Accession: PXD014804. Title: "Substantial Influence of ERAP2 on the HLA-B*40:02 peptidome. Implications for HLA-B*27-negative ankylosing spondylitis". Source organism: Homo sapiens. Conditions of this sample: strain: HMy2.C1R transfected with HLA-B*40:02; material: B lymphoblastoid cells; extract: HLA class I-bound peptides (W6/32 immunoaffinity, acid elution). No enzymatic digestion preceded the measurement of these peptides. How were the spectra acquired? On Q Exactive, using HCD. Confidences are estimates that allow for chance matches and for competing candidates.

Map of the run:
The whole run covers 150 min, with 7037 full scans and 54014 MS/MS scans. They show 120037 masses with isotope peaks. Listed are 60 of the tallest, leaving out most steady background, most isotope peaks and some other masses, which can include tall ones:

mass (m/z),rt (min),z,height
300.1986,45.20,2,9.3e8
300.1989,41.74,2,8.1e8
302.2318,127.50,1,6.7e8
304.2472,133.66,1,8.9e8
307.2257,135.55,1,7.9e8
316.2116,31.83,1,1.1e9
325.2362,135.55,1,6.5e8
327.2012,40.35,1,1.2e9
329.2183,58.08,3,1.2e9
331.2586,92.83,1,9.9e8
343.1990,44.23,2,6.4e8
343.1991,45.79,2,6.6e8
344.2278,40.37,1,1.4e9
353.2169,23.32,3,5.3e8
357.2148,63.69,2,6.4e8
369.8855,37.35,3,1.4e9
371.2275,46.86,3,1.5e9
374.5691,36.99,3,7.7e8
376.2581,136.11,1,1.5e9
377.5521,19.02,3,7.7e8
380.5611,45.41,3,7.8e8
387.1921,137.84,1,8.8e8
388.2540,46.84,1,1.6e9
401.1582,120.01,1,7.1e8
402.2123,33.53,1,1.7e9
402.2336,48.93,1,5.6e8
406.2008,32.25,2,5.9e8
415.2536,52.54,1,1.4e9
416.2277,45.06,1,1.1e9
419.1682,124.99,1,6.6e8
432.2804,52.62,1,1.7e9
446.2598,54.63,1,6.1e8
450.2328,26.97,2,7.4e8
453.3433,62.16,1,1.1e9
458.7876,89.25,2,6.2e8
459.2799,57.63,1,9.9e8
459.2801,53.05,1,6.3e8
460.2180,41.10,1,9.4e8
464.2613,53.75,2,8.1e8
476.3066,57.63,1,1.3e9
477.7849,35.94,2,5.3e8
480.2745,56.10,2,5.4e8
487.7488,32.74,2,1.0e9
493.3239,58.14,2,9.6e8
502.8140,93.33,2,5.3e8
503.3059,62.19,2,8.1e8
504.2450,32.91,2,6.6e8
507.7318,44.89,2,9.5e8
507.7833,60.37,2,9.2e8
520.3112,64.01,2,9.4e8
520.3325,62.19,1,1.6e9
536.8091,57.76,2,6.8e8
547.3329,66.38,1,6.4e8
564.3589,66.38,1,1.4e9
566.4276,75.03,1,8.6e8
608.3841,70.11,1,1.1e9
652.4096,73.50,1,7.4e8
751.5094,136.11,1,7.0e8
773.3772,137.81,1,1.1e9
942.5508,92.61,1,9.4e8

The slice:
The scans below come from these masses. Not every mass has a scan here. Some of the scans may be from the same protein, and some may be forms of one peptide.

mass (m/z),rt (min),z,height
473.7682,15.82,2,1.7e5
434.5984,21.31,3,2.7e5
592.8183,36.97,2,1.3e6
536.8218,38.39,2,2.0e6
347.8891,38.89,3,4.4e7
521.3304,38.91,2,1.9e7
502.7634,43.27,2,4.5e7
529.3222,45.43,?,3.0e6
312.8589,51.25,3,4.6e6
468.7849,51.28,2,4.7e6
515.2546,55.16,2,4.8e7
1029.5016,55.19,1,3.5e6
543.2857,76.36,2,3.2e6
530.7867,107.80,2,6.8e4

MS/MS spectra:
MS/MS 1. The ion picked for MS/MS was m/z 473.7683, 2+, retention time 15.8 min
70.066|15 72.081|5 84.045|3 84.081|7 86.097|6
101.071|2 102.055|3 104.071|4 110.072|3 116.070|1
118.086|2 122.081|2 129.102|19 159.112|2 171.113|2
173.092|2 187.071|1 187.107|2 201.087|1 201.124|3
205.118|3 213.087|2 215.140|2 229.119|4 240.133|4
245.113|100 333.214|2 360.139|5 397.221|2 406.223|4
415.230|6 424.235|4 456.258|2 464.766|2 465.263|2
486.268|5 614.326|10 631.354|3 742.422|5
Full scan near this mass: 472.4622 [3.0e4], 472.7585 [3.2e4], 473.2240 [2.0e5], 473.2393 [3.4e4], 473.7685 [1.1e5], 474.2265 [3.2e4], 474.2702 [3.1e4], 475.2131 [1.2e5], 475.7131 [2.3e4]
Ions assigned:
* 118.09 = y1 +V
* 205.12 = y2 +S
* 333.21 = y3 +K
* 486.27 = b4
* 614.33 = b5 +Q
* 742.42 = b6 +K
* 415.23 = b7 2+ +S
* 187.11 = y2-H2O
* 406.22 = b7-H2O 2+
* 464.77 = precursor-H2O 2+
* 72.08 = imm V
* 84.05 = imm E-H2O
* 84.08 = imm K-NH3
* 101.07 = imm Q
* 102.06 = imm E
Candidate peptides: {"RETVQKSV": 0.98}
From: Late secretory pathway protein AVL9 homolog (AVL9, Q8NBF6)

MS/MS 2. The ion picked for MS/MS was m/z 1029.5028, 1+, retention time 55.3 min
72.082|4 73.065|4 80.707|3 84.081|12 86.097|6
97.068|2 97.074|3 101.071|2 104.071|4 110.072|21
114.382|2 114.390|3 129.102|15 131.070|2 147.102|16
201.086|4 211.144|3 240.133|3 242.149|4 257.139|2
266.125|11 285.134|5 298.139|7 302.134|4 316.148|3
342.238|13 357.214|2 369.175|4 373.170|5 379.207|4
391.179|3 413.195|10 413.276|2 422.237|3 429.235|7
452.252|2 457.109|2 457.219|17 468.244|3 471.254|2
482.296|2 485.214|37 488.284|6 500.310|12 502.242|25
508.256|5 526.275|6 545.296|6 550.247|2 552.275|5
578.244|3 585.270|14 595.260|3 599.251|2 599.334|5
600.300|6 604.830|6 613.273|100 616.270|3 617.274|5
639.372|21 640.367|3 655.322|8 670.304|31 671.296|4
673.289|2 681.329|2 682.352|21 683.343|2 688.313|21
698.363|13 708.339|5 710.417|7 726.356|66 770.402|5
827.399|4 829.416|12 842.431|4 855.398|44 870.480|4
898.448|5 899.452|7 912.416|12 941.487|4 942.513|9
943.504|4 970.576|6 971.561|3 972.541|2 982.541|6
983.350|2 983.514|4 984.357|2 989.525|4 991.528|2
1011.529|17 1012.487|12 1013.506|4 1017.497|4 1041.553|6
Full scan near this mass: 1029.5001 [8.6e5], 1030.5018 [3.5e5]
Ions assigned:
* 545.30 = y5
* 682.35 = y6 +H
* 829.42 = y7 +F
* 201.09 = b2 +AE
* 485.21 = b4 +FH
* 613.27 = b5 +Q
* 726.36 = b6 +I
* 855.40 = b7 +E
* 912.42 = b8 +G
* 595.26 = b5-H2O
* 708.34 = b6-H2O
* 457.22 = a4
* 698.36 = a6
* 827.40 = a7
* 242.15 = int(QI)
* 257.14 = int(FH-CO)
* 266.13 = int(HQ)
* 285.13 = int(FH)
* 379.21 = int(HQI)
* 413.20 = int(FHQ)
* 526.28 = int(FHQI)
* 72.08 = imm V
* 86.10 = imm L/I
* 101.07 = imm Q
* 110.07 = imm H
Candidate peptides: {"AEFHQIEGV": 0.99}
From: Phenylalanine--tRNA ligase alpha subunit (FARSA, Q9Y285)

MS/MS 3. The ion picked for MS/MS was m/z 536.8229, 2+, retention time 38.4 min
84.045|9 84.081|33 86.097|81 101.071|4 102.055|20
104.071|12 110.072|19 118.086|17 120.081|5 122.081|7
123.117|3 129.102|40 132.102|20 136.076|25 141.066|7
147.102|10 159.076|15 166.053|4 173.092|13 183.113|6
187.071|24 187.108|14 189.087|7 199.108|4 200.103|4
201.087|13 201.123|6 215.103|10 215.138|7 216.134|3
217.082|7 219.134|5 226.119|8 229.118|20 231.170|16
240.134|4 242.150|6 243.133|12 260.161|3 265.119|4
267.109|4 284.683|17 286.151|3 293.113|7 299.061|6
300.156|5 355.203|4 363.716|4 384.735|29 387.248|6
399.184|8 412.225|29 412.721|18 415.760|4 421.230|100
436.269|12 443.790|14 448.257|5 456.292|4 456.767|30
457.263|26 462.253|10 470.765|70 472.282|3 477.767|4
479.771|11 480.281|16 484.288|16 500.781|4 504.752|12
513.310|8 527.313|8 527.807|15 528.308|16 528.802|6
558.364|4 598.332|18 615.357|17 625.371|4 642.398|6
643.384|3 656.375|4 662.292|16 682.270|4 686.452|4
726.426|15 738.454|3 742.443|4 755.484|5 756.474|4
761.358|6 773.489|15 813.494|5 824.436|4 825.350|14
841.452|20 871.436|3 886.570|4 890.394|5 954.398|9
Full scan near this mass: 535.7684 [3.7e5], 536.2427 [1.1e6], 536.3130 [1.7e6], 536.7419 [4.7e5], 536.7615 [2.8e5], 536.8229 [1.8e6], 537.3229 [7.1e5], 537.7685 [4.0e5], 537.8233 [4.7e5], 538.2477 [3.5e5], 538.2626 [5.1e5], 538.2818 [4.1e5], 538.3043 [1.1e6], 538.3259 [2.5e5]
Ions assigned:
* 132.10 = y1 +I
* 260.16 = y2 +Q
* 558.36 = y5 +KVA
* 686.45 = y6 +K
* 773.49 = y7 +S
* 387.25 = y7 2+
* 886.57 = y8 +I
* 443.79 = y8 2+
* 187.07 = b2 +GE
* 300.16 = b3 +I
* 643.38 = b6 +SKK
* 742.44 = b7 +V
* 813.49 = b8 +A
* 242.15 = y2-H2O
* 243.13 = y2-NH3
* 755.48 = y7-H2O
* 756.47 = y7-NH3
* 625.37 = b6-H2O
* 159.08 = a2
* 528.31 = precursor-NH3 2+
* 84.05 = imm E-H2O
* 84.08 = imm K-NH3
* 86.10 = imm L/I
* 101.07 = imm Q
* 102.06 = imm E
Candidate peptides: {"GEISKKVAQI": 0.99}
From: Pre-mRNA-splicing factor ISY1 homolog (ISY1, Q9ULR0)
Likely co-fragmented peptide: REVVNKDVL (2+, m/z 536.31): y2 231.17, b2 286.15, b4 484.29, b5 598.33, b6 726.43, b7 841.45

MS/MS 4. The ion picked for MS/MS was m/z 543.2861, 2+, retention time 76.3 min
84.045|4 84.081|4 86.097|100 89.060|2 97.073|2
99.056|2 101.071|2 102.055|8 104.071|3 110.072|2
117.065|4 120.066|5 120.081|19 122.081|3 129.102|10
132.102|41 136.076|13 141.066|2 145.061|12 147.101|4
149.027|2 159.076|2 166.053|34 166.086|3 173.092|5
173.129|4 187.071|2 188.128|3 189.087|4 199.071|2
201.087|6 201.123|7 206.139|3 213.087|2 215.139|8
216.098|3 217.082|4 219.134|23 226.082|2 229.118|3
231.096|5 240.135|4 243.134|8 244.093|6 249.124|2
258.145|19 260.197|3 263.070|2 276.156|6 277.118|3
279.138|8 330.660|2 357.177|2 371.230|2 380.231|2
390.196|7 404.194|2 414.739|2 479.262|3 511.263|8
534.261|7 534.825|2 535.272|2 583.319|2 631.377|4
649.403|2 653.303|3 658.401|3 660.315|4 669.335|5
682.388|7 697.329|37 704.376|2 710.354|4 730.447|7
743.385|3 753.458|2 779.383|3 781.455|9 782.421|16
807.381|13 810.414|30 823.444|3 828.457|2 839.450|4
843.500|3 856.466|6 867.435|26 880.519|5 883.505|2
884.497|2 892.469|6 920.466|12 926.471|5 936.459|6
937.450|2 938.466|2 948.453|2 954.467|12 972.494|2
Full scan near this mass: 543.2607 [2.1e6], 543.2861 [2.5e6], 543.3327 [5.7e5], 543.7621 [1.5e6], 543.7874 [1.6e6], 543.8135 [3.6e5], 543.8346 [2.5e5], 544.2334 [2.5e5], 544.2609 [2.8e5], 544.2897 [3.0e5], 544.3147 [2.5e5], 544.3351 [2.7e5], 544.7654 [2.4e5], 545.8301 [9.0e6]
Ions assigned:
* 132.10 = y1 +L
* 219.13 = y2 +S
* 276.16 = y3 +G
* 534.26 = b4
* 697.33 = b5 +Y
* 810.41 = b6 +I
* 867.44 = b7 +G
* 954.47 = b8 +S
* 201.12 = y2-H2O
* 258.15 = y3-H2O
* 371.23 = y4-H2O
* 936.46 = b8-H2O
* 937.45 = b8-NH3
* 669.34 = a5
* 782.42 = a6
* 926.47 = a8
* 117.07 = int(GS-CO)
* 145.06 = int(GS)
* 249.12 = int(FT)
* 277.12 = int(EF)
* 84.05 = imm E-H2O
* 86.10 = imm L/I
* 102.06 = imm E
* 120.08 = imm F
* 136.08 = imm Y
Candidate peptides: {"REFTYIGSL": 0.99}
From: PR domain zinc finger protein 2 (PRDM2, Q13029)

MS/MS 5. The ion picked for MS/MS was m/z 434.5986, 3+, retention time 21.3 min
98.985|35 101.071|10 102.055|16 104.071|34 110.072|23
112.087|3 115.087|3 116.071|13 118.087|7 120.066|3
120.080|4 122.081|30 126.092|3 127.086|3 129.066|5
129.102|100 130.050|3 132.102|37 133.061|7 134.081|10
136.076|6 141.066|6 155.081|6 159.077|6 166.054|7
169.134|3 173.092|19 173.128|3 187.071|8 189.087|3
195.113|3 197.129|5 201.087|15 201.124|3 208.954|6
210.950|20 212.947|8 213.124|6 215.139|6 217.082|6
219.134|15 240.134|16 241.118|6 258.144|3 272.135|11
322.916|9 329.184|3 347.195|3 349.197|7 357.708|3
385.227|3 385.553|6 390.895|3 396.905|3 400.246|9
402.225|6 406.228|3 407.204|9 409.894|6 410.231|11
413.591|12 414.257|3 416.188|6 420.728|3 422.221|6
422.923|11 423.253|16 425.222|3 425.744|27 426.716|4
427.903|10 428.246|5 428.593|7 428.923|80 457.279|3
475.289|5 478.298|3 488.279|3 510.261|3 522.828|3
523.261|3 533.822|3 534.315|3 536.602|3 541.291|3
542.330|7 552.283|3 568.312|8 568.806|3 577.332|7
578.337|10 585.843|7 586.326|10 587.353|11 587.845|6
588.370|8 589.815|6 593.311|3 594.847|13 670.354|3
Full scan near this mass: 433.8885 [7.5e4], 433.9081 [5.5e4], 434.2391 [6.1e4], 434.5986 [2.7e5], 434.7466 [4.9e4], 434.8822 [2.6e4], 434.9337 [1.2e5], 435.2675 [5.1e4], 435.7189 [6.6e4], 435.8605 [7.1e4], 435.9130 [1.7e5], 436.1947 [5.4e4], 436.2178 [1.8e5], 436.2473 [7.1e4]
Ions assigned:
* 132.10 = y1 +L
* 219.13 = y2 +S
* 347.20 = y3 +Q
* 475.29 = y4 +K
* 588.37 = y5 +L
* 423.25 = y7 2+ +EK
* 522.83 = y9 2+ +KA
* 587.35 = y10 2+ +E
* 258.14 = b2 +KE
* 457.28 = b4 +KA
* 586.33 = b5 +E
* 357.71 = b6 2+ +K
* 414.26 = b7 2+ +L
* 478.30 = b8 2+ +K
* 542.33 = b9 2+ +Q
* 585.84 = b10 2+ +S
* 201.12 = y2-H2O
* 329.18 = y3-H2O
* 578.34 = y10-H2O 2+
* 240.13 = b2-H2O
* 241.12 = b2-NH3
* 568.31 = b5-H2O
* 349.20 = b6-NH3 2+
* 533.82 = b9-NH3 2+
* 577.33 = b10-NH3 2+
* 428.59 = precursor-H2O 3+
* 428.92 = precursor-NH3 3+
* 101.07 = imm Q
* 102.06 = imm E
Candidate peptides: {"KEKAEKLKQSL": 0.99}
From: Large ribosomal subunit protein eL38 (RPL38, P63173)

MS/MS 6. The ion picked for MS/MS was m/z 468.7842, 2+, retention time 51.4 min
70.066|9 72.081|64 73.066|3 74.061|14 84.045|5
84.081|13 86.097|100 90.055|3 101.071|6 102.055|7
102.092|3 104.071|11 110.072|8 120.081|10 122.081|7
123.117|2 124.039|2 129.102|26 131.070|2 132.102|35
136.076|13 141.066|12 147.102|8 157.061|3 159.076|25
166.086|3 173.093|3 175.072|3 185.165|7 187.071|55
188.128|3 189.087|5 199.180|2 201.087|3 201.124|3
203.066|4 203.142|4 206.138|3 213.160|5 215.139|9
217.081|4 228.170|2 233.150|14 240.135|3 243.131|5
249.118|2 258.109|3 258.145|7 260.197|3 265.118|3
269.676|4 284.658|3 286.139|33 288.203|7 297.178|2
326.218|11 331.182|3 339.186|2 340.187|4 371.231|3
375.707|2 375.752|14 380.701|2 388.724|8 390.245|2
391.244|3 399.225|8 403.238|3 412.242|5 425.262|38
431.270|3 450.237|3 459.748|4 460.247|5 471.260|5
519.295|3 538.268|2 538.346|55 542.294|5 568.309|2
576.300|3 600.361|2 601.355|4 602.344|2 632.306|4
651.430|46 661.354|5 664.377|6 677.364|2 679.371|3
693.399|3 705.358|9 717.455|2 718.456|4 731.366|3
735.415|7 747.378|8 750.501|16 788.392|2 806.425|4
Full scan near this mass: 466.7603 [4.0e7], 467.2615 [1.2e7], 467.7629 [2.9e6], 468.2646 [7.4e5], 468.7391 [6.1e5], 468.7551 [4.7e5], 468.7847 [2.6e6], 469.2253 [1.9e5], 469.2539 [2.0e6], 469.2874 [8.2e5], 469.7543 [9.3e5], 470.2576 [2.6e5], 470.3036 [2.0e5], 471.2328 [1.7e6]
Ions assigned:
* 132.10 = y1 +L
* 288.20 = y2 +R
* 425.26 = y3 +H
* 538.35 = y4 +L
* 269.68 = y4 2+
* 651.43 = y5 +L
* 326.22 = y5 2+
* 750.50 = y6 +V
* 375.75 = y6 2+
* 187.07 = b2 +GE
* 286.14 = b3 +V
* 399.23 = b4 +L
* 403.24 = b7 2+ +LHR
* 431.27 = y7-H2O 2+
* 159.08 = a2
* 258.15 = a3
* 371.23 = a4
* 185.17 = int(VL-CO)
* 213.16 = int(VL)
* 72.08 = imm V
* 84.05 = imm E-H2O
* 86.10 = imm L/I
* 102.06 = imm E
* 110.07 = imm H
Candidate peptides: {"GEVLLHRL": 0.99}
From: Anaphase-promoting complex subunit 4 (ANAPC4, Q9UJX5)

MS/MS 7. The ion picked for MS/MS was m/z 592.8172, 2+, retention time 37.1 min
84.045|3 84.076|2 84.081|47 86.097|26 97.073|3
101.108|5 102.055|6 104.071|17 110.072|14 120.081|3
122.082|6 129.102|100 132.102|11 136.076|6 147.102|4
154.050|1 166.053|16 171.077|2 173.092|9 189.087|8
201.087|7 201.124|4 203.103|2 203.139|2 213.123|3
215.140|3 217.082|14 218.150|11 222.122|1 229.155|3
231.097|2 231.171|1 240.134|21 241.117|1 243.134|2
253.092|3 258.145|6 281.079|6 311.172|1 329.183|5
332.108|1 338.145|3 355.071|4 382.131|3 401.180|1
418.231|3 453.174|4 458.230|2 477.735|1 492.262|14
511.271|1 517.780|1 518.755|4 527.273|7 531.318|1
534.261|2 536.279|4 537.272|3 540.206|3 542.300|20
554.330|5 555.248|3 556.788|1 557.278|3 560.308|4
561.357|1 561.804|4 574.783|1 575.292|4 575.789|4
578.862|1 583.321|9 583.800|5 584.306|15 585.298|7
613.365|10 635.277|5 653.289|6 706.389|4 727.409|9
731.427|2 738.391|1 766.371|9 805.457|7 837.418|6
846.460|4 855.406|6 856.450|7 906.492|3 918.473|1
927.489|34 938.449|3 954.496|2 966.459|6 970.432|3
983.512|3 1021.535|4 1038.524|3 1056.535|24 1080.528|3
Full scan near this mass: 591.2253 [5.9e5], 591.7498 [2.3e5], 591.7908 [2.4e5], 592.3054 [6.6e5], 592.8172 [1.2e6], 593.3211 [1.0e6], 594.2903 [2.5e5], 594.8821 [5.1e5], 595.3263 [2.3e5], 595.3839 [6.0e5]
Ions assigned:
* 132.10 = y1 +L
* 231.17 = y2 +V
* 613.37 = y5 +PRE
* 727.41 = y6 +N
* 856.45 = y7 +E
* 927.49 = y8 +A
* 1056.54 = y9 +E
* 258.15 = b2 +KE
* 329.18 = b3 +A
* 458.23 = b4 +E
* 477.74 = b8 2+
* 527.27 = b9 2+ +V
* 1038.52 = y9-H2O
* 240.13 = b2-H2O
* 241.12 = b2-NH3
* 311.17 = b3-H2O
* 555.25 = b5-NH3
* 518.76 = b9-NH3 2+
* 101.11 = a1
* 584.31 = precursor-NH3 2+
* 84.05 = imm E-H2O
* 84.08 = imm K-NH3
* 86.10 = imm L/I
* 102.06 = imm E
Candidate peptides: {"KEAENPREVL": 0.99}
From: Splicing factor 3A subunit 1 (SF3A1, Q15459)
Likely co-fragmented peptide: SEDPSHPSM(ox)AL (2+, m/z 593.76): y2 203.14, b2 217.08, b3 332.11, y5 534.26, y8 855.41, y9 970.43

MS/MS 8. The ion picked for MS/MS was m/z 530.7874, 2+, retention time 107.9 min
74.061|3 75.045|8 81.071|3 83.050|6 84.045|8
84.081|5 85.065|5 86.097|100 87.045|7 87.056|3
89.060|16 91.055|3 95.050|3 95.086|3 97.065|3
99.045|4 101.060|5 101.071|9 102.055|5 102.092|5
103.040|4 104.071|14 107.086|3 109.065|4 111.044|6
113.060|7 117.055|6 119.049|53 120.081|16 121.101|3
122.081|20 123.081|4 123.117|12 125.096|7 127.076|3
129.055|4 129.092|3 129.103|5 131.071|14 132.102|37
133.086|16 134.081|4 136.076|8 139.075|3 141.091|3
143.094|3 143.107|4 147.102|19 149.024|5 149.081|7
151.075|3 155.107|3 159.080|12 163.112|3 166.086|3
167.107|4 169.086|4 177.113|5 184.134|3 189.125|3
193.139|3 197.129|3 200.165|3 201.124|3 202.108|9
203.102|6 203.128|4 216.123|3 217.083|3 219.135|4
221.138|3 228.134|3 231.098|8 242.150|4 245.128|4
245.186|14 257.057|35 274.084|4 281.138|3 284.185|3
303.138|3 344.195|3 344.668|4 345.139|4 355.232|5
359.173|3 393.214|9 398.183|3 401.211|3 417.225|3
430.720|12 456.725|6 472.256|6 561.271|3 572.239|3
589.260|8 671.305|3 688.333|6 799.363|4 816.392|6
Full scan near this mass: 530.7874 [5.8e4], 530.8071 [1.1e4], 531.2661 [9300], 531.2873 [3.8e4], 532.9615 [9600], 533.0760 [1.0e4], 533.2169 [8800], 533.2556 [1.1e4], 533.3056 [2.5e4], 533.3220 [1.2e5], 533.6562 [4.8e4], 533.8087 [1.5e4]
Ions assigned:
* 132.10 = y1 +L
* 245.19 = y2 +L
* 231.10 = b2 +TE
* 345.14 = b3 +N
* 589.26 = b5 +PF
* 688.33 = b6 +V
* 816.39 = b7 +Q
* 355.23 = y3-H2O
* 572.24 = b5-NH3
* 671.31 = b6-NH3
* 799.36 = b7-NH3
* 74.06 = a1
* 203.10 = a2
* 561.27 = a5
* 344.20 = int(PFV)
* 359.17 = int(NPF)
* 472.26 = int(PFVQ)
* 84.05 = imm E-H2O
* 86.10 = imm L/I
* 87.06 = imm N
* 101.07 = imm Q
* 102.06 = imm E
* 120.08 = imm F
Candidate peptides: {"TENPFVQLL": 0.99}
From: N-acetylglucosamine-1-phosphodiester alpha-N-acetylglucosaminidase (NAGPA, Q9UK23)

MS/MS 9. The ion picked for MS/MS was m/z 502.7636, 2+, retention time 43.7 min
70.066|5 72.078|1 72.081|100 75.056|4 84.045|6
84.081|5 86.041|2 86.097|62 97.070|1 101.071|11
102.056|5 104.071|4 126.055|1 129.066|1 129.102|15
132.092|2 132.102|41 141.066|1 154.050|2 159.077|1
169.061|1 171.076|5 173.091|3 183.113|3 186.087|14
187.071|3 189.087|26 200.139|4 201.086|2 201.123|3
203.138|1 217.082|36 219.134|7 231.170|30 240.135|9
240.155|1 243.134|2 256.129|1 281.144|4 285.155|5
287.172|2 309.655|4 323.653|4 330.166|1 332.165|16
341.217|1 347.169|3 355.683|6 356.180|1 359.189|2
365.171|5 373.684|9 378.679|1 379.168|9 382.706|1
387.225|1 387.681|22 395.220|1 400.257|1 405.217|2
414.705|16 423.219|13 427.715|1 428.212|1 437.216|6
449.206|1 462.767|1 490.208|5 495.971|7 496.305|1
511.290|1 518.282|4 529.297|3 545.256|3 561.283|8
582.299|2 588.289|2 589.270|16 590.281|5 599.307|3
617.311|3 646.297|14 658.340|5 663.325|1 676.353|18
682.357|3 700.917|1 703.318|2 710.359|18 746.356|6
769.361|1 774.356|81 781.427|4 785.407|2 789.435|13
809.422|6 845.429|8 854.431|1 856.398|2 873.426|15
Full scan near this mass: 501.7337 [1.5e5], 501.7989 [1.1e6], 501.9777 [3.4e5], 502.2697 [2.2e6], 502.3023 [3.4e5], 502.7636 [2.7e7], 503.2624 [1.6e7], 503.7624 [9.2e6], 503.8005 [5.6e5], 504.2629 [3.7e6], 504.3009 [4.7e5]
Ions assigned:
* 132.10 = y1 +L
* 231.17 = y2 +V
* 187.07 = b2 +AD
* 490.21 = b4 +RM(ox)
* 589.27 = b5 +V
* 646.30 = b6 +G
* 323.65 = b6 2+
* 774.36 = b7 +Q
* 387.68 = b7 2+
* 873.43 = b8 +V
* 437.22 = b8 2+
* 341.22 = y3-H2O
* 169.06 = b2-H2O
* 582.30 = b6-CH4SO
* 710.36 = b7-CH4SO
* 378.68 = b7-H2O 2+
* 379.17 = b7-NH3 2+
* 809.42 = b8-CH4SO
* 856.40 = b8-NH3
* 428.21 = b8-H2O 2+
* 159.08 = a2
* 561.28 = a5
* 746.36 = a7
* 845.43 = a8
* 186.09 = int(GQ)
* 285.16 = int(VGQ)
* 72.08 = imm V
* 84.05 = imm Q-NH3
* 86.10 = imm L/I
* 101.07 = imm Q
Candidate peptides: {"ADRM(ox)VGQVL": 0.98}
From: Eukaryotic translation initiation factor 2 subunit 3 (EIF2S3, P41091)

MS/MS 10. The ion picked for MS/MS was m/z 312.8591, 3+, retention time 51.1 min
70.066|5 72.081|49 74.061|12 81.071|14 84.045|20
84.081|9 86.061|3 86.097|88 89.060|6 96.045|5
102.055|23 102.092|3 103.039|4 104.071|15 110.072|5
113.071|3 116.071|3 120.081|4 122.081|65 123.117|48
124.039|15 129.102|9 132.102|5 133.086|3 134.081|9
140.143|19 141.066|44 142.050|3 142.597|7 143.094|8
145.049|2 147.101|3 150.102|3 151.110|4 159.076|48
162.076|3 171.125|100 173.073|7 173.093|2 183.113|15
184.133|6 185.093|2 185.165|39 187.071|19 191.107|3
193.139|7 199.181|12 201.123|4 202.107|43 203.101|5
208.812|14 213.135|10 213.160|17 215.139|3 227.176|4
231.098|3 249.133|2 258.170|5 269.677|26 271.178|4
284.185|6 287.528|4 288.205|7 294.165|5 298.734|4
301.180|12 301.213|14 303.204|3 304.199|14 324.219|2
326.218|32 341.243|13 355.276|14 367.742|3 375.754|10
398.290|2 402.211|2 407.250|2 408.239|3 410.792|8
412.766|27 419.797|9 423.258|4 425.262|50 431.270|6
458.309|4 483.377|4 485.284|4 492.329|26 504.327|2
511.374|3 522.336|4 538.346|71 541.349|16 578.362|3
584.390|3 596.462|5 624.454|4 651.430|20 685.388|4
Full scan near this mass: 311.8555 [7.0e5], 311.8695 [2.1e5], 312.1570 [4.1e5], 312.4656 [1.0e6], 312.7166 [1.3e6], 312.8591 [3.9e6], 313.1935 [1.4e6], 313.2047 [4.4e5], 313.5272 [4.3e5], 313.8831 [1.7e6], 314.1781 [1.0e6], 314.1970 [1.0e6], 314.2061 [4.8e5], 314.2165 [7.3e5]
The same neutral mass as scan 6, at another charge and at about the same time. The peaks in common include scan 6's y1, y2, y3, y4, y4 2+, y5, y5 2+ and y6 2+.
Ions assigned:
* 132.10 = y1 +L
* 288.21 = y2 +R
* 425.26 = y3 +H
* 213.14 = y3 2+
* 538.35 = y4 +L
* 269.68 = y4 2+
* 651.43 = y5 +L
* 326.22 = y5 2+
* 375.75 = y6 2+ +V
* 187.07 = b2 +GE
* 271.18 = y2-NH3
* 407.25 = y3-H2O
* 408.24 = y3-NH3
* 431.27 = y7-H2O 2+
* 159.08 = a2
* 72.08 = imm V
* 84.05 = imm E-H2O
* 86.10 = imm L/I
* 102.06 = imm E
* 110.07 = imm H
Candidate peptides: {"GEVLLHRL": 0.99}
From: Anaphase-promoting complex subunit 4 (ANAPC4, Q9UJX5)

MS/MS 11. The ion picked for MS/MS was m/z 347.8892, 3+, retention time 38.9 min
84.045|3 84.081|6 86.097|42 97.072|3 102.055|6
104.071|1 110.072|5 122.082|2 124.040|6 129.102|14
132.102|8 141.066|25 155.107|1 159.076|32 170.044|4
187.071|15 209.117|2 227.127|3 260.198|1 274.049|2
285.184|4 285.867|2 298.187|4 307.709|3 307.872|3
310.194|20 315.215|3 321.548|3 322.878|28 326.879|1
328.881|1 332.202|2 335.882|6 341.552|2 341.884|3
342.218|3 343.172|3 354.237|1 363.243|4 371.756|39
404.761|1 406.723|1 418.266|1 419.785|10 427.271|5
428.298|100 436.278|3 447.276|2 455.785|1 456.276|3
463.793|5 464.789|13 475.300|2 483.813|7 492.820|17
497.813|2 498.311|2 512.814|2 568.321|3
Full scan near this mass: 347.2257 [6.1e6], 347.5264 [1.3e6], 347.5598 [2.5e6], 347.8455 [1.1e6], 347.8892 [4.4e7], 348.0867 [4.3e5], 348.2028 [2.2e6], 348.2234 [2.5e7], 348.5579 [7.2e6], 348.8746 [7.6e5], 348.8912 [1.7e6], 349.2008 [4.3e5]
Ions assigned:
* 132.10 = y1 +L
* 307.71 = y5 2+
* 371.76 = y6 2+ +K
* 428.30 = y7 2+ +L
* 285.87 = y7 3+
* 492.82 = y8 2+ +E
* 328.88 = y8 3+
* 187.07 = b2 +GE
* 427.27 = b7 2+
* 455.79 = b8 2+ +G
* 363.24 = y6-NH3 2+
* 419.79 = y7-NH3 2+
* 483.81 = y8-H2O 2+
* 418.27 = b7-H2O 2+
* 159.08 = a2
* 341.88 = precursor-H2O 3+
* 84.05 = imm E-H2O
* 84.08 = imm K-NH3
* 86.10 = imm L/I
* 102.06 = imm E
* 342.22 = precursor-H2O 3+ isotope
Candidate peptides: {"GELKRRLGL": 0.99}
From: Tumor protein D54 (TPD52L2, O43399)

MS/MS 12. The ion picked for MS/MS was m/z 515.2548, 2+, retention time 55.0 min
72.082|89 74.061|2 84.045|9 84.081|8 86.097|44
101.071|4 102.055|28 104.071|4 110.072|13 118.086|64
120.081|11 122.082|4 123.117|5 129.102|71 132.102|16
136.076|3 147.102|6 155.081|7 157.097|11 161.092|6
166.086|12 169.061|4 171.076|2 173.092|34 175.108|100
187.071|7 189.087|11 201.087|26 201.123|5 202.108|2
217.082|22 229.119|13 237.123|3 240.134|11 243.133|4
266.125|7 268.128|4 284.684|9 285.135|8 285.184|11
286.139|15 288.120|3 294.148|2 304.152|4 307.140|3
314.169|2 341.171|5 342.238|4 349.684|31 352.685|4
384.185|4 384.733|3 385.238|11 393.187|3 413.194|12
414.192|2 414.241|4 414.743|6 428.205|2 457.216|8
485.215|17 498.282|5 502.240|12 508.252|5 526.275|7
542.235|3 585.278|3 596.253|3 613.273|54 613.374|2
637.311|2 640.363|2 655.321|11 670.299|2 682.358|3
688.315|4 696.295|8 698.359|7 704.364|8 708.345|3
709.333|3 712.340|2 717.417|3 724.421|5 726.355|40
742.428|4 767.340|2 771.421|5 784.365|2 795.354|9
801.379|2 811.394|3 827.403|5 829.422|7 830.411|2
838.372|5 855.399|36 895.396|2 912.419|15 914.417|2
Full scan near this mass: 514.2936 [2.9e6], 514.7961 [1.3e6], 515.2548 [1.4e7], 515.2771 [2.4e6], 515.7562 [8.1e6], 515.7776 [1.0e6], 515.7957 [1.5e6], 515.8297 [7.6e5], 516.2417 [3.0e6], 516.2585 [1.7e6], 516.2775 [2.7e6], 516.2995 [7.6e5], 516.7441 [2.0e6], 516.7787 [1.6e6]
Same neutral mass as scan 2, in a different charge state and at about the same time. The peaks in common include scan 2's b2, b4, b5, b6, b7, b8, y6 and y7.
Ions assigned:
* 118.09 = y1 +V
* 175.11 = y2 +G
* 304.15 = y3 +E
* 682.36 = y6 +HQI
* 829.42 = y7 +F
* 201.09 = b2 +AE
* 485.22 = b4 +FH
* 613.27 = b5 +Q
* 307.14 = b5 2+
* 726.36 = b6 +I
* 855.40 = b7 +E
* 428.21 = b7 2+
* 912.42 = b8 +G
* 157.10 = y2-H2O
* 286.14 = y3-H2O
* 596.25 = b5-NH3
* 708.35 = b6-H2O
* 709.33 = b6-NH3
* 838.37 = b7-NH3
* 895.40 = b8-NH3
* 173.09 = a2
* 457.22 = a4
* 585.28 = a5
* 698.36 = a6
* 827.40 = a7
* 169.06 = int(EG-H2O)
* 187.07 = int(EG)
* 243.13 = int(IE)
* 266.13 = int(HQ)
* 285.14 = int(FH)
* 413.19 = int(FHQ)
* 508.25 = int(HQIE)
* 526.28 = int(FHQI)
* 542.24 = int(EFHQ)
* 72.08 = imm V
* 84.05 = imm E-H2O
* 86.10 = imm L/I
* 101.07 = imm Q
* 102.06 = imm E
* 110.07 = imm H
* 120.08 = imm F
Candidate peptides: {"AEFHQIEGV": 0.99}
From: Phenylalanine--tRNA ligase alpha subunit (FARSA, Q9Y285)

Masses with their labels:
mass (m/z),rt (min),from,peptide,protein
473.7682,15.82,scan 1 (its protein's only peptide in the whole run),RETVQKSV,AVL9 (rests on one peptide)
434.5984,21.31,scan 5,KEKAEKLKQSL,RPL38
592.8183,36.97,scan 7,KEAENPREVL,SF3A1
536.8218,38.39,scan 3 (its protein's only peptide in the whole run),GEISKKVAQI,ISY1 (rests on one peptide)
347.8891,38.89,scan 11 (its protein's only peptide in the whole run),GELKRRLGL,TPD52L2 (rests on one peptide)
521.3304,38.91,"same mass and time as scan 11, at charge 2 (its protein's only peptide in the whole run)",GELKRRLGL,TPD52L2 (rests on one peptide)
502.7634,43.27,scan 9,ADRM(ox)VGQVL,EIF2S3
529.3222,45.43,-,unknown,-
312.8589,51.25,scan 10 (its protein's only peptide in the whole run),GEVLLHRL,ANAPC4 (rests on one peptide)
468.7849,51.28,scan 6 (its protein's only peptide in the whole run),GEVLLHRL,ANAPC4 (rests on one peptide)
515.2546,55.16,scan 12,AEFHQIEGV,FARSA
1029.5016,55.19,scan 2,AEFHQIEGV,FARSA
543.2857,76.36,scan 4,REFTYIGSL,PRDM2
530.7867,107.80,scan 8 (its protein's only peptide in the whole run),TENPFVQLL,NAGPA (rests on one peptide)